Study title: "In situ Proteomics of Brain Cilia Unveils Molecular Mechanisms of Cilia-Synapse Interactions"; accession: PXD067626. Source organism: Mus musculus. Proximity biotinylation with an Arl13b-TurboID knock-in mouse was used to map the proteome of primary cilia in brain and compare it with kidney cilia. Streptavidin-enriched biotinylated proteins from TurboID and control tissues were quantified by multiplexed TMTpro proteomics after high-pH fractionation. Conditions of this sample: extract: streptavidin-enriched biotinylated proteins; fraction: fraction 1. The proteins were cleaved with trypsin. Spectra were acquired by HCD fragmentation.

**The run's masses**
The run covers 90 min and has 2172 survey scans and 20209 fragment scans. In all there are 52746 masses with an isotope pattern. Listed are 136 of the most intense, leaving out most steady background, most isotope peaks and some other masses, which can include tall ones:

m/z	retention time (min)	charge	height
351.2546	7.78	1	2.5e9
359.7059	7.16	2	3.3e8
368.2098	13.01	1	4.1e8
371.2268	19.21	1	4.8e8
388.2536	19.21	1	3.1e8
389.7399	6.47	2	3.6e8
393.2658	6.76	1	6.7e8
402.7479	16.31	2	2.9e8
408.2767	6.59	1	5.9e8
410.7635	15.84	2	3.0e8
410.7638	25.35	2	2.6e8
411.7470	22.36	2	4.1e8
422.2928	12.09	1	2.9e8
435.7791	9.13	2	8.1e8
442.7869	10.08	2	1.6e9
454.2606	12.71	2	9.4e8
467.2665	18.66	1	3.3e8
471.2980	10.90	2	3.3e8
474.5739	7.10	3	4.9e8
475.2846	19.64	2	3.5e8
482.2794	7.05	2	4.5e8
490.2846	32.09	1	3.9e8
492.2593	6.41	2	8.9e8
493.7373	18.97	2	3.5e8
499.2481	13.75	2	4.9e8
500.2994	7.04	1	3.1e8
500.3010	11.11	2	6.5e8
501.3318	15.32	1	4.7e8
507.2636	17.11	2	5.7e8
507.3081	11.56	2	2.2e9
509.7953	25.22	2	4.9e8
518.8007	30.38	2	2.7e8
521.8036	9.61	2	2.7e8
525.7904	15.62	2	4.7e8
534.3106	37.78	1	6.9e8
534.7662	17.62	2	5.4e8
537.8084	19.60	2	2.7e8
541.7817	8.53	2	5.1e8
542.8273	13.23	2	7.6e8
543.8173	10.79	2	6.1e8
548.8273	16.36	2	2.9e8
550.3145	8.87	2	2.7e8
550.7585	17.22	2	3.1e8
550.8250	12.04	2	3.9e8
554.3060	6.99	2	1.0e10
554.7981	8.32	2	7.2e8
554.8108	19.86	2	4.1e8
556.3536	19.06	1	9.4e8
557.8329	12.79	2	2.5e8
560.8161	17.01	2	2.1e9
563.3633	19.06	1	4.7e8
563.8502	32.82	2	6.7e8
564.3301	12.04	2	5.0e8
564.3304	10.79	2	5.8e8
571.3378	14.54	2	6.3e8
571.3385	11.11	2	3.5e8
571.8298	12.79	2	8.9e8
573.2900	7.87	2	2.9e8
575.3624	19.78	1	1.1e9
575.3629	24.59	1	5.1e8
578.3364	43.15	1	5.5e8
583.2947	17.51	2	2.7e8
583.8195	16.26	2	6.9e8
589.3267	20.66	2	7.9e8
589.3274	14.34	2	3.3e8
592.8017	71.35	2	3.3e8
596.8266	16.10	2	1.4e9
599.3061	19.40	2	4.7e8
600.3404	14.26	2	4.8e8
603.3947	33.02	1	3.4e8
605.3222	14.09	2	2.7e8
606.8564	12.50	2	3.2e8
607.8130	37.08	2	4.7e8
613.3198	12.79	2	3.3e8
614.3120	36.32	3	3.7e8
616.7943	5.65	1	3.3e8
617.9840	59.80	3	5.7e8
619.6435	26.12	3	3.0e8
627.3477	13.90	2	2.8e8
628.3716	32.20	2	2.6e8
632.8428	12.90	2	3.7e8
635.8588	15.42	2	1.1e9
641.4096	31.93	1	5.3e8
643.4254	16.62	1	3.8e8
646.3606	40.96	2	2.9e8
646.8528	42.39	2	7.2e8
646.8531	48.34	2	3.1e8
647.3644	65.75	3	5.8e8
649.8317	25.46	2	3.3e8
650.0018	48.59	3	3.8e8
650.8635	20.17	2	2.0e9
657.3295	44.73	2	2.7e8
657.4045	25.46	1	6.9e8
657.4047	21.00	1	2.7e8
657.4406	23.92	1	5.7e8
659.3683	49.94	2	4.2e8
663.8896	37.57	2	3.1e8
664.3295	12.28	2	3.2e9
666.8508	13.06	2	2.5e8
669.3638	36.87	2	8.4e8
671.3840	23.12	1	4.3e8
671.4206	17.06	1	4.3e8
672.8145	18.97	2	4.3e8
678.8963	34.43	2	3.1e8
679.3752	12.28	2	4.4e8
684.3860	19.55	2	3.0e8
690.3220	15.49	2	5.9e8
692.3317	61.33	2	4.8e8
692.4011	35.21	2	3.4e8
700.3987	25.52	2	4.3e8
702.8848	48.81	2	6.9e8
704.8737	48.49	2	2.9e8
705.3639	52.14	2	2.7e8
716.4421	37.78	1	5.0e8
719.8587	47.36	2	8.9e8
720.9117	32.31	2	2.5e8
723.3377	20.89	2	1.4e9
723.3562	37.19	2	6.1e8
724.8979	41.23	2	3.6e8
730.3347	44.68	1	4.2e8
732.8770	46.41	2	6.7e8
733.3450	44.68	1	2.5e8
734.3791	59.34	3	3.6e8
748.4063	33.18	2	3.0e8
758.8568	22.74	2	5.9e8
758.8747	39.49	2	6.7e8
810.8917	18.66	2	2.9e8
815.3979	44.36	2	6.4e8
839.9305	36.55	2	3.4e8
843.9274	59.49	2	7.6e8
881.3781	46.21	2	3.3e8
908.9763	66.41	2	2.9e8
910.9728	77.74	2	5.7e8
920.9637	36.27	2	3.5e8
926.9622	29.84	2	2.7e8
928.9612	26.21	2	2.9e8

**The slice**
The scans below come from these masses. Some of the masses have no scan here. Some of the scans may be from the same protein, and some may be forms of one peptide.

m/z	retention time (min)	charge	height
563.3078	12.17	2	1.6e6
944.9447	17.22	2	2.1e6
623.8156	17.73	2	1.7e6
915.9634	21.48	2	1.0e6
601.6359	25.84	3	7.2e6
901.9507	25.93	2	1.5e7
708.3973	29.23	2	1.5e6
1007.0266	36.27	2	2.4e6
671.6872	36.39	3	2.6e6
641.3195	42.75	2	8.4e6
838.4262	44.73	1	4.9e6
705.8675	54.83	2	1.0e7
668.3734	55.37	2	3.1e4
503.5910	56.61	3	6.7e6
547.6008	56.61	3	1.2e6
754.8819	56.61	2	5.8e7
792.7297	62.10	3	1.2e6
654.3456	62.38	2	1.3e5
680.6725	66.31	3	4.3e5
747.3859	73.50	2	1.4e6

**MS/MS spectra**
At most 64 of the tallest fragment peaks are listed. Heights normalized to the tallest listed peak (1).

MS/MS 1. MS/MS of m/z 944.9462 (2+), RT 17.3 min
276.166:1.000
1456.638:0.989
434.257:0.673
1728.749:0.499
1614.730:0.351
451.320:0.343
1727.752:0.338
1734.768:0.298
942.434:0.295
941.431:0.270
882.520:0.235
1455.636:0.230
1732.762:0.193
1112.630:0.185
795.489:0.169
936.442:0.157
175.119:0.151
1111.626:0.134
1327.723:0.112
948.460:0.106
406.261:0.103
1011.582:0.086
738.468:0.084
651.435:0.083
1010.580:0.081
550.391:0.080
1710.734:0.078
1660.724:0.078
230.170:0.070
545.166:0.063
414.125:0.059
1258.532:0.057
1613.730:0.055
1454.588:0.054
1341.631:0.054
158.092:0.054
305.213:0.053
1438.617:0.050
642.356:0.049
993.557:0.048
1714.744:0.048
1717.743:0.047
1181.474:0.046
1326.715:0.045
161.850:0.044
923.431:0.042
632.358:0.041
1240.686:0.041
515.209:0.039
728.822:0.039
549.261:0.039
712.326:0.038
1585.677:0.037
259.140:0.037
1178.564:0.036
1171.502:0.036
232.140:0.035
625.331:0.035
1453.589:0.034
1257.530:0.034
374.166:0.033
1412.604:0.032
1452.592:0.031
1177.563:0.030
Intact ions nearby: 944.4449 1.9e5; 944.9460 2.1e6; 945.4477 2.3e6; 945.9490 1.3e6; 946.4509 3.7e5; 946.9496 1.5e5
Fragment ions: 175.119 -> y1, 276.166 -> y2, 549.261 -> y5, 712.326 -> y6, 941.431 -> y8, 1257.530 -> y11, 1455.636 -> y13, 434.257 -> b1, 632.358 -> b3, 948.460 -> b6, 1177.563 -> b8, 1613.730 -> b12, 158.092 -> y1-17, 259.140 -> y2-17, 374.166 -> y3-17, 1438.617 -> y13-17, 406.261 -> a1, 515.209 -> PTSND internal, 305.213 -> tag ion, 942.434 -> y8 iso1, 1178.564 -> b8 iso1
Shortlist:
1. [TMTpro]-EPTSNDTQYSADTR [near certain]

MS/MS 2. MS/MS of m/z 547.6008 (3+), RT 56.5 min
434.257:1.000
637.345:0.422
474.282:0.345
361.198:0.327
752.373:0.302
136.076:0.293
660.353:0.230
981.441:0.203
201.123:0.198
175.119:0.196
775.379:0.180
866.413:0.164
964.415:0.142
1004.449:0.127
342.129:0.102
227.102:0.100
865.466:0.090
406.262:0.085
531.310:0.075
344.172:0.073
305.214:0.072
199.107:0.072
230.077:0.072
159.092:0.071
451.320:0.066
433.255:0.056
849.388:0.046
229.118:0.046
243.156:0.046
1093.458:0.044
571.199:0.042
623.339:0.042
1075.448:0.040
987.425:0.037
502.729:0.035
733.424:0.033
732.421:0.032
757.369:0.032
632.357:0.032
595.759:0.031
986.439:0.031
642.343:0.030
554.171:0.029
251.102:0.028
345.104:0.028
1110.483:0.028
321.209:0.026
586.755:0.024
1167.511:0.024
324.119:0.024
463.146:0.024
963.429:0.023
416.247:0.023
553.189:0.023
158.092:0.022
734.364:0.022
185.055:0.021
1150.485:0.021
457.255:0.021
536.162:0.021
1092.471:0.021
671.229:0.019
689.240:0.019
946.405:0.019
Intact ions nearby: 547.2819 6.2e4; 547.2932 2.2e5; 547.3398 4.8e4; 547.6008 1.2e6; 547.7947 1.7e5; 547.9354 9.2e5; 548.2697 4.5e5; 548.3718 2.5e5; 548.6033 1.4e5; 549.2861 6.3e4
Fragment ions: 175.119 -> y1, 361.198 -> y2, 474.282 -> y3, 637.345 -> y4, 752.373 -> y5, 866.413 -> y6, 981.441 -> y7, 1110.483 -> y8, 434.257 -> b1, 531.310 -> b2, 660.353 -> b3, 775.379 -> b4, 1004.449 -> b6, 1167.511 -> b7, 158.092 -> y1-17, 344.172 -> y2-17, 457.255 -> y3-17, 734.364 -> y5-18, 849.388 -> y6-17, 963.429 -> y7-18, 964.415 -> y7-17, 1092.471 -> y8-18, 1093.458 -> y8-17, 595.759 -> y9-17^2, 642.343 -> b3-18, 757.369 -> b4-18, 986.439 -> b6-18, 987.425 -> b6-17, 1150.485 -> b7-17, 406.262 -> a1, 632.357 -> a3, 199.107 -> PE-28 internal, 227.102 -> PE internal, 230.077 -> DN internal, 324.119 -> PED-18 internal, 342.129 -> PED internal, 345.104 -> DND internal, 571.199 -> PEDND internal, 136.076 -> Y immonium, 159.092 -> W immonium, 305.214 -> tag ion
Shortlist:
1. [TMTpro]-EPEDNDYLWR [near certain]

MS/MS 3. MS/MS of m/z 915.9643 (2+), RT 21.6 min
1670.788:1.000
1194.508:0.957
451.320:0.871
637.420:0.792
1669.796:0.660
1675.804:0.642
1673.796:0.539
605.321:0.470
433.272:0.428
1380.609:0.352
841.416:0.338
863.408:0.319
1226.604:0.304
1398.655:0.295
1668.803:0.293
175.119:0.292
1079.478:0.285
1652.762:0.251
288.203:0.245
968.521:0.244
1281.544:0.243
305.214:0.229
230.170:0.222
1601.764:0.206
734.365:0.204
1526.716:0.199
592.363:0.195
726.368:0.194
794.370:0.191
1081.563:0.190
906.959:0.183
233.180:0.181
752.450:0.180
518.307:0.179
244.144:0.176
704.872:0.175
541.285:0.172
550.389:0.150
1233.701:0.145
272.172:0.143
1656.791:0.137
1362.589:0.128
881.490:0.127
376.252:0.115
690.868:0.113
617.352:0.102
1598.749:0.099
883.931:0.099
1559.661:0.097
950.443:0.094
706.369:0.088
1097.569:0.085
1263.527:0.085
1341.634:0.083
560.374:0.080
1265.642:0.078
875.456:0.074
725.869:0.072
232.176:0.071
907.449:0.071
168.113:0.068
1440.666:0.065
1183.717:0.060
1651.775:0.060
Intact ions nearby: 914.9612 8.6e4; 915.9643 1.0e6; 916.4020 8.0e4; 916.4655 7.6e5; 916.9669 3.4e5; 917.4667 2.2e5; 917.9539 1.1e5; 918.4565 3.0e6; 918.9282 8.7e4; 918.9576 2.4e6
Fragment ions: 451.320 -> y1, 550.389 -> y2, 637.420 -> y3, 752.450 -> y4, 881.490 -> y5, 968.521 -> y6, 1097.569 -> y7, 1226.604 -> y8, 1341.634 -> y9, 1398.655 -> y10, 433.272 -> b1, 605.321 -> b3, 734.365 -> b4, 863.408 -> b5, 950.443 -> b6, 1079.478 -> b7, 1194.508 -> b8, 1281.544 -> b9, 1380.609 -> b10, 1263.527 -> b9-18, 1362.589 -> b10-18, 706.369 -> a4, 906.959 -> precursor-18^2, 907.449 -> precursor-17^2, 305.214 -> tag ion
Shortlist:
1. [TMTpro]-QGDEESEN[Deamidated]SVK[TMTpro] [near certain]

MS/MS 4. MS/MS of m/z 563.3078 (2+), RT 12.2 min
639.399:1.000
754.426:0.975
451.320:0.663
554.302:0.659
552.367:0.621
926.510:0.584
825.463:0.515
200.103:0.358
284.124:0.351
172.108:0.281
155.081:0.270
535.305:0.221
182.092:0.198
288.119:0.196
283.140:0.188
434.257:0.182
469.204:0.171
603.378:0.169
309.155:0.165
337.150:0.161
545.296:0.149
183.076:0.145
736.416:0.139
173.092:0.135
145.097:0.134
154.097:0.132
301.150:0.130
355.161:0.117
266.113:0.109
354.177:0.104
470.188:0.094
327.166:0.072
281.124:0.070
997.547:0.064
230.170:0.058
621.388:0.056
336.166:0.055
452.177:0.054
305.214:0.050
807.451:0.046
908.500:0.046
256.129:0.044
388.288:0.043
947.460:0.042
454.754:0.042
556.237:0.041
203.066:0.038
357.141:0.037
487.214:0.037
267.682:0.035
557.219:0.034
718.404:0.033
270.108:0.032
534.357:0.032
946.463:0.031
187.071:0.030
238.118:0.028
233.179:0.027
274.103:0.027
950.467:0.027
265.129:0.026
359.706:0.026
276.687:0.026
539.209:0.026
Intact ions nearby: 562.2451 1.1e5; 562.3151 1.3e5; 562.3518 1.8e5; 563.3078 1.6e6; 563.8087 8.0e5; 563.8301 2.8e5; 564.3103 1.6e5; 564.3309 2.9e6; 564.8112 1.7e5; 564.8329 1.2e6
Fragment ions: 451.320 -> y1, 552.367 -> y2, 639.399 -> y3, 754.426 -> y4, 825.463 -> y5, 926.510 -> y6, 997.547 -> y7, 200.103 -> b2, 301.150 -> b3, 487.214 -> b5, 534.357 -> y2-18, 621.388 -> y3-18, 736.416 -> y4-18, 807.451 -> y5-18, 908.500 -> y6-18, 454.754 -> y6-18^2, 182.092 -> b2-18, 183.076 -> b2-17, 283.140 -> b3-18, 284.124 -> b3-17, 354.177 -> b4-18, 355.161 -> b4-17, 469.204 -> b5-18, 470.188 -> b5-17, 556.237 -> b6-18, 557.219 -> b6-17, 172.108 -> a2, 554.302 -> precursor-18^2, 145.097 -> AT-28 internal, 155.081 -> AT-18 internal, 173.092 -> AT internal, 187.071 -> AD internal, 203.066 -> DS internal, 270.108 -> TAD-18 internal, 274.103 -> ADS internal, 288.119 -> TAD internal, 305.214 -> tag ion
Shortlist:
1. QATADSTK[TMTpro] [near certain]

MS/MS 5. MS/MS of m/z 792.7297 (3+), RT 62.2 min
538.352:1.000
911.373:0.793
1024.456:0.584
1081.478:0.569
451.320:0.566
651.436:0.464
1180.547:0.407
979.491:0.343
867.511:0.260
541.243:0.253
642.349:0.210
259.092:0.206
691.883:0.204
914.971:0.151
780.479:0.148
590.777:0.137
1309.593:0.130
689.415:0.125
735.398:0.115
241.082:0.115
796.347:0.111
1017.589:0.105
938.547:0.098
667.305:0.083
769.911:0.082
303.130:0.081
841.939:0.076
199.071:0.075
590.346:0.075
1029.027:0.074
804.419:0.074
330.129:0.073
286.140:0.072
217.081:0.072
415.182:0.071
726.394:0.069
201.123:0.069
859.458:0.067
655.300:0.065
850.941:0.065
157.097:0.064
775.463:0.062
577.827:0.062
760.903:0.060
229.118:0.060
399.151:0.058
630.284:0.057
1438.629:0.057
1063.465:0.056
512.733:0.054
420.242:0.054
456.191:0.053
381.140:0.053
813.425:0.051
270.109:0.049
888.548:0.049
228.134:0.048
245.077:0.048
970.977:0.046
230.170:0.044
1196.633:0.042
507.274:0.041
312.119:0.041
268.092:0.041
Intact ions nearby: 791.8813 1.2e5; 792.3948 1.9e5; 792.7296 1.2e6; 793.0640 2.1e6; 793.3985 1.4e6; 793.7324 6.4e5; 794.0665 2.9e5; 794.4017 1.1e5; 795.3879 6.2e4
Fragment ions: 451.320 -> y1, 538.352 -> y2, 651.436 -> y3, 780.479 -> y4, 867.511 -> y5, 938.547 -> y6, 1196.633 -> y8, 420.242 -> b1, 507.274 -> b2, 667.305 -> b3, 796.347 -> b4, 911.373 -> b5, 1024.456 -> b6, 1081.478 -> b7, 1180.547 -> b8, 1309.593 -> b9, 1438.629 -> b10, 1063.465 -> b7-18, 157.097 -> GV internal, 199.071 -> SE-18 internal, 201.123 -> LS internal, 217.081 -> SE internal, 229.118 -> DI internal, 241.082 -> EE-18 internal, 245.077 -> ED internal, 259.092 -> EE internal, 286.140 -> DIG internal, 312.119 -> EEA-18 internal, 330.129 -> EEA internal, 415.182 -> EDIG internal
Shortlist:
1. [TMTpro]-DSC[Carbamidomethyl]EDIGVEEASELSK[TMTpro] [near certain]

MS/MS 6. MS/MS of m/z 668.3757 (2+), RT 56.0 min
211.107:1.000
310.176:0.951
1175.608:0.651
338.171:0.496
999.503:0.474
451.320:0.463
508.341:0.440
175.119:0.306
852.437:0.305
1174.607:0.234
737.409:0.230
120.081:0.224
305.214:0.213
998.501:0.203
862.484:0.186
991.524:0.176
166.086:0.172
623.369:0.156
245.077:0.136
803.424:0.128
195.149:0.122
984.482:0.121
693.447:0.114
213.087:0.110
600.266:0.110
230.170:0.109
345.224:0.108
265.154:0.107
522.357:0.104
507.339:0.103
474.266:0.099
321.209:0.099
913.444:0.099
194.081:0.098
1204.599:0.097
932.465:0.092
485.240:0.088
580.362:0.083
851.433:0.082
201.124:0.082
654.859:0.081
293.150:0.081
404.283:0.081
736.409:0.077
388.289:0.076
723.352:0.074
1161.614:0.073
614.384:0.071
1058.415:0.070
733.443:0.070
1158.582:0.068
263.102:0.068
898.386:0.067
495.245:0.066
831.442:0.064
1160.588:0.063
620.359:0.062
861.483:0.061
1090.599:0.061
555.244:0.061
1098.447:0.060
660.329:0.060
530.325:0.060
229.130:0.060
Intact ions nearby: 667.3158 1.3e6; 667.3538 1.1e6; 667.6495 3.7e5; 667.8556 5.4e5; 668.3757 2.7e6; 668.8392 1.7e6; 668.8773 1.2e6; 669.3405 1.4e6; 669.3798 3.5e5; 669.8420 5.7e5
Fragment ions: 175.119 -> y1, 345.224 -> y3, 474.266 -> y4, 803.424 -> y7, 932.465 -> y8, 404.283 -> b1, 620.359 -> b3, 733.443 -> b4, 862.484 -> b5, 991.524 -> b6, 1090.599 -> b7, 229.130 -> y2-17, 293.150 -> y5-18^2, 305.214 -> tag ion
Shortlist:
1. [TMTpro]-VESLEEVAR [very likely]

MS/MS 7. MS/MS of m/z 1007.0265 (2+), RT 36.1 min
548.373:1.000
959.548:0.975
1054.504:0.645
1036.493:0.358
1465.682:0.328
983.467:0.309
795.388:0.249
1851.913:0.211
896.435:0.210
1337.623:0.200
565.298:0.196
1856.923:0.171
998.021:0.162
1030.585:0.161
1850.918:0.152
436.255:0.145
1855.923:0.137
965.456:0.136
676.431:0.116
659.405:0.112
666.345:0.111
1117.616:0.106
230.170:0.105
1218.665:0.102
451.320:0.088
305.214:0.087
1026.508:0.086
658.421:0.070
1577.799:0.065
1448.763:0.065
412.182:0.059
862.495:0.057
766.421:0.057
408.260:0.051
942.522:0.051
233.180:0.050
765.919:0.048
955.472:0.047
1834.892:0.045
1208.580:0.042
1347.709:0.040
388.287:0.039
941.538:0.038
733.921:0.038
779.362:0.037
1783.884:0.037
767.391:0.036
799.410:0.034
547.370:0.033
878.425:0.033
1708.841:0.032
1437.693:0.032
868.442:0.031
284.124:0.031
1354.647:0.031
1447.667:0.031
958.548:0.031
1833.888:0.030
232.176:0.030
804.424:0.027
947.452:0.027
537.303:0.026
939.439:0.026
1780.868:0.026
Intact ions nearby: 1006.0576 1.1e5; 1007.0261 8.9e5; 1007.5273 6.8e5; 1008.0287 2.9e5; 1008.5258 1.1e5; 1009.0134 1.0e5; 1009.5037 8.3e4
Fragment ions: 451.320 -> y1, 548.373 -> y2, 676.431 -> y3, 862.495 -> y5, 959.548 -> y6, 1030.585 -> y7, 1117.616 -> y8, 1218.665 -> y9, 1347.709 -> y10, 1448.763 -> y11, 1577.799 -> y12, 436.255 -> b1, 565.298 -> b2, 666.345 -> b3, 795.388 -> b4, 896.435 -> b5, 983.467 -> b6, 1054.504 -> b7, 1208.580 -> b9, 1337.623 -> b10, 1465.682 -> b11, 658.421 -> y3-18, 659.405 -> y3-17, 941.538 -> y6-18, 942.522 -> y6-17, 878.425 -> b5-18, 965.456 -> b6-18, 1036.493 -> b7-18, 1447.667 -> b11-18, 408.260 -> a1, 537.303 -> a2, 767.391 -> a4, 868.442 -> a5, 955.472 -> a6, 1026.508 -> a7, 1437.693 -> a11, 998.021 -> precursor-18^2, 284.124 -> PGE internal, 412.182 -> PGEQ internal, 305.214 -> tag ion
Shortlist:
1. [TMTpro]-METETSAPGEQPK[TMTpro] [near certain]

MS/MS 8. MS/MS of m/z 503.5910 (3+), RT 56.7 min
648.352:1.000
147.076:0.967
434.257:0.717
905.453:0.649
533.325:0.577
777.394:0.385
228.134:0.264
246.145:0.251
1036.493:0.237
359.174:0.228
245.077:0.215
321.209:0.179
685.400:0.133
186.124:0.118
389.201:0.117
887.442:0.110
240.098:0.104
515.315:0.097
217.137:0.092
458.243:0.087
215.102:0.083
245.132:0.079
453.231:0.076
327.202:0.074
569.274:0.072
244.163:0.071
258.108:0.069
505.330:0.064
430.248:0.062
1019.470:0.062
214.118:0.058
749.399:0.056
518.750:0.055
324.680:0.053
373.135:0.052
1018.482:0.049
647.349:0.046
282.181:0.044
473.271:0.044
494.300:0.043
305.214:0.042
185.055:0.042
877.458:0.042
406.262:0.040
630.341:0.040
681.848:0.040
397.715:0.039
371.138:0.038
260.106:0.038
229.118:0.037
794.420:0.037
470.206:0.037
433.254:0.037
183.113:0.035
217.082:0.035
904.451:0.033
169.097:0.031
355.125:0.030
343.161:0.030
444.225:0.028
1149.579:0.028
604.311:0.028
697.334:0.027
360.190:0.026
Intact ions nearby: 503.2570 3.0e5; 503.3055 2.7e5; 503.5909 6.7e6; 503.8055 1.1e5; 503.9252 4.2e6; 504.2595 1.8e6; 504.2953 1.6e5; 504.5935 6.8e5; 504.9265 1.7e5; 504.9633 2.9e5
Fragment ions: 147.076 -> y1, 246.145 -> y2, 360.190 -> y3, 473.271 -> y4, 604.311 -> y5, 359.174 -> y9^3, 434.257 -> b1, 533.325 -> b2, 648.352 -> b3, 777.394 -> b4, 905.453 -> b5, 1036.493 -> b6, 1149.579 -> b7, 228.134 -> y2-18, 229.118 -> y2-17, 343.161 -> y3-17, 515.315 -> b2-18, 630.341 -> b3-18, 887.442 -> b5-18, 1018.482 -> b6-18, 1019.470 -> b6-17, 406.262 -> a1, 505.330 -> a2, 749.399 -> a4, 877.458 -> a5, 186.124 -> NV-28 internal, 214.118 -> NV internal, 215.102 -> VD internal, 217.082 -> DE-28 internal, 217.137 -> ML-28 internal, 240.098 -> EQ-18 internal, 245.077 -> DE internal, 245.132 -> ML internal, 258.108 -> EQ internal, 260.106 -> QM internal, 327.202 -> LNV internal, 355.125 -> DEQ-18 internal, 373.135 -> DEQ internal, 458.243 -> MLNV internal, 305.214 -> tag ion
Shortlist:
1. [TMTpro]-EVDEQMLNVQ [near certain]

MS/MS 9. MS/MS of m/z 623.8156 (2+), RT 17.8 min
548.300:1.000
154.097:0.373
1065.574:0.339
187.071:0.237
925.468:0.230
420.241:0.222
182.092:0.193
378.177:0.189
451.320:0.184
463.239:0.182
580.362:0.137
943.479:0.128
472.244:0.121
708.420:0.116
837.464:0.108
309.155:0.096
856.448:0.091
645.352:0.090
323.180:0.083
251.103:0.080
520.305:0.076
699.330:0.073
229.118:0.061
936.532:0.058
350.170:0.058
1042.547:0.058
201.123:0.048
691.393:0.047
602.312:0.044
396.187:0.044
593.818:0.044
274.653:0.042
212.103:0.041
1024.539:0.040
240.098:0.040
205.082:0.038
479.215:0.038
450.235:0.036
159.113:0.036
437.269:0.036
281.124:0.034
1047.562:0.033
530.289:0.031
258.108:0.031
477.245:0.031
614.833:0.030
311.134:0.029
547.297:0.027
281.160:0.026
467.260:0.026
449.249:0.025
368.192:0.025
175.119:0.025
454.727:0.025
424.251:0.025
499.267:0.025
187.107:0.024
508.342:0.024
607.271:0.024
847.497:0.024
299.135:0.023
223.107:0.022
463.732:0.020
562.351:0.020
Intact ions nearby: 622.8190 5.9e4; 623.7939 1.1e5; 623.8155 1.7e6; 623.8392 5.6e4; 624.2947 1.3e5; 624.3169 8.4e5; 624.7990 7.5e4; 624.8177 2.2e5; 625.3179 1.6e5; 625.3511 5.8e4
Fragment ions: 205.082 -> y2, 699.330 -> y7, 420.241 -> b1, 548.300 -> b2, 645.352 -> b3, 856.448 -> b5, 943.479 -> b6, 1042.547 -> b7, 187.071 -> y2-18, 530.289 -> b2-18, 925.468 -> b6-18, 1024.539 -> b7-18, 520.305 -> a2, 281.124 -> PNS-18 internal, 299.135 -> PNS internal, 309.155 -> PPN internal, 396.187 -> PPNS internal
Shortlist:
1. [TMTpro]-DQPPNSVEG [near certain]

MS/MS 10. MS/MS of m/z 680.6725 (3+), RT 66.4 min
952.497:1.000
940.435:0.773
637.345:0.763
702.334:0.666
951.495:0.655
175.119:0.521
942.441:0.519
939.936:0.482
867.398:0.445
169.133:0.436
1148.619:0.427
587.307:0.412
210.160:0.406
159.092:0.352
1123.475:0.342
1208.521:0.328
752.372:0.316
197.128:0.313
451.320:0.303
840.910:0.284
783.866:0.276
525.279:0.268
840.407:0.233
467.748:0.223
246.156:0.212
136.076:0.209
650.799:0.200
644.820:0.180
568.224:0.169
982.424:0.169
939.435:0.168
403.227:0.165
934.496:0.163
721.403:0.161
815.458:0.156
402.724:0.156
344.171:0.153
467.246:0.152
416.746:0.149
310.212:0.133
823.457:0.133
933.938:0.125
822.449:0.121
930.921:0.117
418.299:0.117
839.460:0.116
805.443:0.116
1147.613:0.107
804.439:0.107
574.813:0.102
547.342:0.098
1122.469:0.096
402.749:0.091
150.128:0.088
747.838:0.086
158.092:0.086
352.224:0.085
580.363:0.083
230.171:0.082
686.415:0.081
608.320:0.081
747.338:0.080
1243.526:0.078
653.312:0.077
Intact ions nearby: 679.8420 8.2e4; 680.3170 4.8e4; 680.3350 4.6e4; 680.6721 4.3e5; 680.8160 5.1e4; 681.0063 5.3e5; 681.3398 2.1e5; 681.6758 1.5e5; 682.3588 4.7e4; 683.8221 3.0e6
Relative to scan 2, this peptide measures about 399.22 Da heavier. The peaks in common include scan 2's y1, y4 and y5.
Fragment ions: 175.119 -> y1, 637.345 -> y4, 752.372 -> y5, 867.398 -> y6, 982.424 -> y7, 1208.521 -> y9, 747.338 -> y11^2, 418.299 -> b1, 547.342 -> b2, 352.224 -> b3^2, 416.746 -> b4^2, 587.307 -> b7^2, 644.820 -> b8^2, 702.334 -> b9^2, 783.866 -> b10^2, 840.407 -> b11^2, 158.092 -> y1-17, 344.171 -> y2-17, 686.415 -> b3-17, 815.458 -> b4-17, 136.076 -> Y immonium, 159.092 -> W immonium, 747.838 -> y11^2 iso1, 840.910 -> b11^2 iso1
Shortlist:
1. [TMTpro]-IEREPEDN[Deamidated]DYLWR [near certain]

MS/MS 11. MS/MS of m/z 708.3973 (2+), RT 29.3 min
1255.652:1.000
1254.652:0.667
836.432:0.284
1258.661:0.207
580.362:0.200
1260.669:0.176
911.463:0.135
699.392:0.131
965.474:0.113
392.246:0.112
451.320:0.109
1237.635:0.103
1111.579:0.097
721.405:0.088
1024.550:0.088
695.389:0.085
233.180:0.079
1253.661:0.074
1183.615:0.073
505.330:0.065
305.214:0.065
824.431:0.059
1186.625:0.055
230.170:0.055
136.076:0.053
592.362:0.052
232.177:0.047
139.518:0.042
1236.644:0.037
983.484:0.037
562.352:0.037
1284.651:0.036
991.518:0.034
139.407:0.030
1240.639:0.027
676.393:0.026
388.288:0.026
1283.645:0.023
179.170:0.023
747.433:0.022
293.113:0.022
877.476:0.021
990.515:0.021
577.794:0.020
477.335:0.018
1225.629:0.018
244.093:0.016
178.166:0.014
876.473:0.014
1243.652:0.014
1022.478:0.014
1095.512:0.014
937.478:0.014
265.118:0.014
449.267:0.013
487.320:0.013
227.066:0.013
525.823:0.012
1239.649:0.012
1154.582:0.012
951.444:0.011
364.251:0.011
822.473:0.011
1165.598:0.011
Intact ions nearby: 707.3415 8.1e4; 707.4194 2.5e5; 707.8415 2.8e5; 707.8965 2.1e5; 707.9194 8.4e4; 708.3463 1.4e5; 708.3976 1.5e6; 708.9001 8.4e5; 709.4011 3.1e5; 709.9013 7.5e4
Fragment ions: 451.320 -> y1, 580.362 -> y2, 695.389 -> y3, 824.431 -> y4, 911.463 -> y5, 1024.550 -> y6, 392.246 -> b1, 505.330 -> b2, 592.362 -> b3, 721.405 -> b4, 836.432 -> b5, 965.474 -> b6, 562.352 -> y2-18, 487.320 -> b2-18, 364.251 -> a1, 477.335 -> a2, 937.478 -> a6, 699.392 -> precursor-18^2, 305.214 -> tag ion
Shortlist:
1. [TMTpro]-SLSEDEK[TMTpro] [near certain]

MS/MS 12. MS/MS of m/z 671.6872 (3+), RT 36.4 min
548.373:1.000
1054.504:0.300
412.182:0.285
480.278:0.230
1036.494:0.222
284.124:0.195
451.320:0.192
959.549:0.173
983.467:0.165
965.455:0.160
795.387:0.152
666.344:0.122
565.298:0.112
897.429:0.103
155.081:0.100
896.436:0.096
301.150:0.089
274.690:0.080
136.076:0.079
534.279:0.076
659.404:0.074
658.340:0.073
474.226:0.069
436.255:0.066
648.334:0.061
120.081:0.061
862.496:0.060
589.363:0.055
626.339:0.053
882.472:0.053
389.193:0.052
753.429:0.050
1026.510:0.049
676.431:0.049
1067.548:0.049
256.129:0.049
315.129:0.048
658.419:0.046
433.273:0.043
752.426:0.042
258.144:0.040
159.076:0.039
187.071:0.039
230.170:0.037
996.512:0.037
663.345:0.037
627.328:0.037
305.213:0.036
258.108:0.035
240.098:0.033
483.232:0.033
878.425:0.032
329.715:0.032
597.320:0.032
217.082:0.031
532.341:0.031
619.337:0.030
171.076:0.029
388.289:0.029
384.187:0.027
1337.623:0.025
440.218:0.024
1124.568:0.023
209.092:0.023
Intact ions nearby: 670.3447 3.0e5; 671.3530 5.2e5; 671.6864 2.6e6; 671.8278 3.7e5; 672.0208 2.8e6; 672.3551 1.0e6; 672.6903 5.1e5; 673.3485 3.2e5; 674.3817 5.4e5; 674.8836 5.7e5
The same neutral mass as scan 7, in a different charge state and at about the same time. Shared peaks include that scan's b6, b7, b10, y1, y2, y3, y5 and y6.
Fragment ions: 451.320 -> y1, 548.373 -> y2, 274.690 -> y2^2, 676.431 -> y3, 862.496 -> y5, 959.549 -> y6, 480.278 -> y6^2, 436.255 -> b1, 565.298 -> b2, 666.344 -> b3, 795.387 -> b4, 896.436 -> b5, 983.467 -> b6, 1054.504 -> b7, 1337.623 -> b10, 658.419 -> y3-18, 659.404 -> y3-17, 648.334 -> b3-18, 878.425 -> b5-18, 965.455 -> b6-18, 1036.494 -> b7-18, 1026.510 -> a7, 155.081 -> PG internal, 159.076 -> SA internal, 187.071 -> GE internal, 240.098 -> EQ-18 internal, 256.129 -> SAP internal, 258.108 -> EQ internal, 284.124 -> PGE internal, 315.129 -> GEQ internal, 412.182 -> PGEQ internal, 305.213 -> tag ion
Shortlist:
1. [TMTpro]-METETSAPGEQPK[TMTpro] [near certain]

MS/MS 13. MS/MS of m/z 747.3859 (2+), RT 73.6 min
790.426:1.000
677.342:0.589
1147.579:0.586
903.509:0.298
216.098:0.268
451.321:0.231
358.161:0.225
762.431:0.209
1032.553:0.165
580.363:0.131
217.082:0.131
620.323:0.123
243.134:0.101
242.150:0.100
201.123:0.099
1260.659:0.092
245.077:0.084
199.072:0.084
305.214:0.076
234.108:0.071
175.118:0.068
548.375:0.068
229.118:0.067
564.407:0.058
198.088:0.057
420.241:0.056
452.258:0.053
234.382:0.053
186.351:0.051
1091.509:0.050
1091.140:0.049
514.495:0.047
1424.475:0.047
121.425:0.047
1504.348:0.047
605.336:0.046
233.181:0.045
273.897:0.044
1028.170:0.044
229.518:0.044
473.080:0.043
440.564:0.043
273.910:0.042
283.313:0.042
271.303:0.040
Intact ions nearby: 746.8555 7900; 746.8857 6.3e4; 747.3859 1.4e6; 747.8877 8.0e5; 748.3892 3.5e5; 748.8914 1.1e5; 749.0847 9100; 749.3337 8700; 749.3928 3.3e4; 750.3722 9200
Fragment ions: 234.108 -> y2, 420.241 -> b1, 620.323 -> b3, 677.342 -> b4, 790.426 -> b5, 903.509 -> b6, 1032.553 -> b7, 1147.579 -> b8, 1260.659 -> b9, 216.098 -> y2-18, 217.082 -> y2-17, 762.431 -> a5, 201.123 -> DL-28 internal, 229.118 -> DL internal, 242.150 -> LQ internal, 243.134 -> LE internal, 245.077 -> ED internal, 358.161 -> LED internal, 305.214 -> tag ion
Shortlist:
1. [TMTpro]-DAEGILEDLQS [near certain]

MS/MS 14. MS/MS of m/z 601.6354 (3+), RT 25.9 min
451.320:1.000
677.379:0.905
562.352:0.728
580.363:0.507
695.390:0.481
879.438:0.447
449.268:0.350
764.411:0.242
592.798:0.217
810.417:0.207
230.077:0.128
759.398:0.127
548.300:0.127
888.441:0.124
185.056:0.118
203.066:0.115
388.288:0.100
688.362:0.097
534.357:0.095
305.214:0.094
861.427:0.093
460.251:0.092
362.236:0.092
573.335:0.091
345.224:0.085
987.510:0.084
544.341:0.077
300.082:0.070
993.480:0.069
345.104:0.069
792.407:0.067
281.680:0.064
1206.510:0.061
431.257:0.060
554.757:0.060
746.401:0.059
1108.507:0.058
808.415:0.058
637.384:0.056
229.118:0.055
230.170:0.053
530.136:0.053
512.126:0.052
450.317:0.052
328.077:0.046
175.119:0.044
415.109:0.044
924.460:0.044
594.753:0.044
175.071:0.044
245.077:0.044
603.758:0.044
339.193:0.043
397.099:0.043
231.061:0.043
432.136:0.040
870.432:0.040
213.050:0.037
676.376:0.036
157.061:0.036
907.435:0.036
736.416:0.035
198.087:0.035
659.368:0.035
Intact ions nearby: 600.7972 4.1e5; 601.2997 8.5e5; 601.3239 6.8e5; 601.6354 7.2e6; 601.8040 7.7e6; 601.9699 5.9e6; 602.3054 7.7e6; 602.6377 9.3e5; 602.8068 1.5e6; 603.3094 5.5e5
Fragment ions: 451.320 -> y1, 580.363 -> y2, 695.390 -> y3, 810.417 -> y4, 924.460 -> y5, 362.236 -> b1, 449.268 -> b2, 562.352 -> b3, 677.379 -> b4, 764.411 -> b5, 879.438 -> b6, 993.480 -> b7, 1108.507 -> b8, 281.680 -> y2-18^2, 339.193 -> y3-18^2, 792.407 -> y4-18, 907.435 -> y5-17, 554.757 -> y7-18^2, 431.257 -> b2-18, 544.341 -> b3-18, 659.368 -> b4-18, 746.401 -> b5-18, 861.427 -> b6-18, 1206.510 -> b9-17, 534.357 -> a3, 736.416 -> a5, 175.071 -> DS-28 internal, 185.056 -> DS-18 internal, 203.066 -> DS internal, 229.118 -> LD internal, 230.077 -> DN internal, 231.061 -> DD internal, 245.077 -> DE internal, 345.104 -> DND internal, 432.136 -> DSDN internal, 305.214 -> tag ion
Shortlist:
1. [TMTpro]-GSLDSDNDDEK[TMTpro] [near certain]

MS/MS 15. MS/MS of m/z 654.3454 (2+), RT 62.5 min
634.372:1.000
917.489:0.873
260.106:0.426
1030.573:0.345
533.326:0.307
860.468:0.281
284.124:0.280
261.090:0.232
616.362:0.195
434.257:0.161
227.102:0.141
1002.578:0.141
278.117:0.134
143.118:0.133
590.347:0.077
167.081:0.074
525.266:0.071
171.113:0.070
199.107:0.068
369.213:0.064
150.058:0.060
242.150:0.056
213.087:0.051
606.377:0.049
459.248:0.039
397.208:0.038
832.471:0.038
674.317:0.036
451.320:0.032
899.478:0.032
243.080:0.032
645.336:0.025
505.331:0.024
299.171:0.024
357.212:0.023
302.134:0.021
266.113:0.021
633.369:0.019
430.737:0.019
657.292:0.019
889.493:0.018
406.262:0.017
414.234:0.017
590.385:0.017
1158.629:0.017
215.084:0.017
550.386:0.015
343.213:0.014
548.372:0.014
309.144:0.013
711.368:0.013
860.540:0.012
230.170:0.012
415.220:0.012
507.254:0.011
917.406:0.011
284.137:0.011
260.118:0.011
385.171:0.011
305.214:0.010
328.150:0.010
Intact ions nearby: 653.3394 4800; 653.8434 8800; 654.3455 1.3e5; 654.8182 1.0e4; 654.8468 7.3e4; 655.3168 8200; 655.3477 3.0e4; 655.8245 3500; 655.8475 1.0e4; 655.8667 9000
Fragment ions: 150.058 -> y1, 278.117 -> y2, 674.317 -> y6, 434.257 -> b1, 533.326 -> b2, 634.372 -> b3, 860.468 -> b5, 917.489 -> b6, 1030.573 -> b7, 1158.629 -> b8, 260.106 -> y2-18, 261.090 -> y2-17, 657.292 -> y6-17, 616.362 -> b3-18, 899.478 -> b6-18, 406.262 -> a1, 505.331 -> a2, 606.377 -> a3, 832.471 -> a5, 889.493 -> a6, 1002.578 -> a7, 645.336 -> precursor-18^2, 143.118 -> GL-28 internal, 171.113 -> GL internal, 199.107 -> TP internal, 227.102 -> PE internal, 242.150 -> LQ internal, 266.113 -> PEG-18 internal, 284.124 -> PEG internal, 299.171 -> GLQ internal, 328.150 -> TPE internal, 385.171 -> TPEG internal, 397.208 -> PEGL internal, 525.266 -> PEGLQ internal, 305.214 -> tag ion
Shortlist:
1. [TMTpro]-EVTPEGLQM [near certain]

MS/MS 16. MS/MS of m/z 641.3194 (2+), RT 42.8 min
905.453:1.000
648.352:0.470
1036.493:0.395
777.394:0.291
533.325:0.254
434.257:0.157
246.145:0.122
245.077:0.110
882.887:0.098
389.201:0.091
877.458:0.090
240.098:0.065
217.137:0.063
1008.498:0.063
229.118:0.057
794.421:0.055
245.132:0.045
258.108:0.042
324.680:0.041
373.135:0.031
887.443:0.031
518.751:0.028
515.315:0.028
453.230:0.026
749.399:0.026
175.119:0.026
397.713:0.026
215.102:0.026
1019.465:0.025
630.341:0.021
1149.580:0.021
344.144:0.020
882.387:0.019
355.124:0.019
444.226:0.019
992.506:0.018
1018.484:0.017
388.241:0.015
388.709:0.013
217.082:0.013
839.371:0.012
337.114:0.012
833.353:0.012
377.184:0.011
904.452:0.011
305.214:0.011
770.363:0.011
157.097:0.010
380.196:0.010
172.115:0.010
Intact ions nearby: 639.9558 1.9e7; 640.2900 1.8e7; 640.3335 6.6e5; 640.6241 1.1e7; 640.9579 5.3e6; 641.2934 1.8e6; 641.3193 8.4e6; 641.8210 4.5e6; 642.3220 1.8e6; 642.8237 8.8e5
Compared with scan 8, the neutral mass is about 227.13 Da lighter. Recurring here: scan 8's b1, b2, b3, b4, b5, b6 and b7. Moved by the same mass: scan 8's y4 to 246.145 (y2 here), y5 to 377.184 (y3 here).
Fragment ions: 246.145 -> y2, 377.184 -> y3, 434.257 -> b1, 533.325 -> b2, 648.352 -> b3, 777.394 -> b4, 905.453 -> b5, 1036.493 -> b6, 1149.580 -> b7, 229.118 -> y2-17, 515.315 -> b2-18, 630.341 -> b3-18, 887.443 -> b5-18, 1018.484 -> b6-18, 1019.465 -> b6-17, 749.399 -> a4, 877.458 -> a5, 1008.498 -> a6, 215.102 -> VD internal, 217.082 -> DE-28 internal, 217.137 -> ML-28 internal, 240.098 -> EQ-18 internal, 245.077 -> DE internal, 245.132 -> ML internal, 258.108 -> EQ internal, 344.144 -> VDE internal, 355.124 -> DEQ-18 internal, 373.135 -> DEQ internal, 305.214 -> tag ion
Shortlist:
1. [TMTpro]-EVDEQMLN [near certain]

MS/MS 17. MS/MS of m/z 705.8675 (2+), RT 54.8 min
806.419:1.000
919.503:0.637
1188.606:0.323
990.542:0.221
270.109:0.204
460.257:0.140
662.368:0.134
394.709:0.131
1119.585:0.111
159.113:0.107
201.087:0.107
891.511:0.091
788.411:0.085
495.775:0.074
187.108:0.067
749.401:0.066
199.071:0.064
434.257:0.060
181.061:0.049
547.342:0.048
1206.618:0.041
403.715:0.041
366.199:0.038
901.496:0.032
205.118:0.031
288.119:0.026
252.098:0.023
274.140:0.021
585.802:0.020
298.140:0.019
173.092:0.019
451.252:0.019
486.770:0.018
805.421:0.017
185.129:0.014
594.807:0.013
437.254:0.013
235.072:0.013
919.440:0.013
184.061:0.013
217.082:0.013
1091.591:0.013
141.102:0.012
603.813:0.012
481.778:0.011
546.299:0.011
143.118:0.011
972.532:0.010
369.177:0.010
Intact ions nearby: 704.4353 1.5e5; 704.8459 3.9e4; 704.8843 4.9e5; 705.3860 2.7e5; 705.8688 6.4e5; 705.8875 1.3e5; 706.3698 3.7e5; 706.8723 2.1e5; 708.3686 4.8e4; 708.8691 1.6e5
Fragment ions: 205.118 -> y2, 434.257 -> b1, 547.342 -> b2, 662.368 -> b3, 749.401 -> b4, 806.419 -> b5, 919.503 -> b6, 990.542 -> b7, 1119.585 -> b8, 1206.618 -> b9, 187.108 -> y2-18, 274.140 -> y3-18, 788.411 -> b5-18, 901.496 -> b6-18, 972.532 -> b7-18, 1188.606 -> b9-18, 891.511 -> a6, 1091.591 -> a8, 173.092 -> AE-28 internal, 185.129 -> LA internal, 199.071 -> ES-18 internal, 201.087 -> AE internal, 217.082 -> ES internal, 270.109 -> AES-18 internal, 288.119 -> AES internal
Shortlist:
1. [TMTpro]-ELDSGLAESVS [near certain]

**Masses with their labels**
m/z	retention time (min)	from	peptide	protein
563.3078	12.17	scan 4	QATADSTK[TMTpro]	Rtn1
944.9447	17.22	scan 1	[TMTpro]-EPTSNDTQYSADTR	Pip5k1a
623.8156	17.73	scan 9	[TMTpro]-DQPPNSVEG	Cyrib
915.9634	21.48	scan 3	[TMTpro]-QGDEESEN[Deamidated]SVK[TMTpro]	Adcy9
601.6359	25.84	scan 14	[TMTpro]-GSLDSDNDDEK[TMTpro]	Slc4a4
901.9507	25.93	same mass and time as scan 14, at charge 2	[TMTpro]-GSLDSDNDDEK[TMTpro]	Slc4a4
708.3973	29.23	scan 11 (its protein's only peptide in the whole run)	[TMTpro]-SLSEDEK[TMTpro]	Hectd1 (rests on one peptide)
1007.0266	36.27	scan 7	[TMTpro]-METETSAPGEQPK[TMTpro]	Slc4a4
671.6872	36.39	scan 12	[TMTpro]-METETSAPGEQPK[TMTpro]	Slc4a4
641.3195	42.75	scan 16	[TMTpro]-EVDEQMLN	Tubb4b (or a close relative)
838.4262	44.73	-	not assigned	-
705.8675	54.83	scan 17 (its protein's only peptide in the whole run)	[TMTpro]-ELDSGLAESVS	Ist1 (rests on one peptide)
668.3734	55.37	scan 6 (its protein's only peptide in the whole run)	[TMTpro]-VESLEEVAR	Dao (rests on one peptide)
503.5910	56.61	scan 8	[TMTpro]-EVDEQMLNVQ	Tubb4b (or a close relative)
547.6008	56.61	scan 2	[TMTpro]-EPEDNDYLWR	Slc4a4
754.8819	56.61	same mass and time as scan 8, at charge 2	[TMTpro]-EVDEQMLNVQ	Tubb4b (or a close relative)
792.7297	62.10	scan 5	[TMTpro]-DSC[Carbamidomethyl]EDIGVEEASELSK[TMTpro]	Adcy9
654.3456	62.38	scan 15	[TMTpro]-EVTPEGLQM	Paics
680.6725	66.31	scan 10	[TMTpro]-IEREPEDN[Deamidated]DYLWR	Slc4a4
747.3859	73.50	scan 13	[TMTpro]-DAEGILEDLQS	Cyrib

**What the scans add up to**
- Scans 2, 7, 10, 12 and 14: 4 peptides of Anion exchange protein (Slc4a4, E9Q8N8). These scans cover residues 857-869, 1025-1035 and 1074-1086 of its 1094 residues.
- Scans 3 and 5: 2 peptides of Adenylate cyclase type 9 (Adcy9, P51830). These scans cover residues 349-359 and 1331-1346 of its 1353 residues.
- Scans 8 and 16: 2 peptides of Tubulin beta-4B chain (Tubb4b, P68372). These scans cover residues 325-334 of its 445 residues. Each could also come from a close relative.
- Scans 9 and 13: 2 peptides of CYFIP-related Rac1 interactor B (Cyrib, Q921M7). These scans cover residues 45-55 and 290-298 of its 324 residues.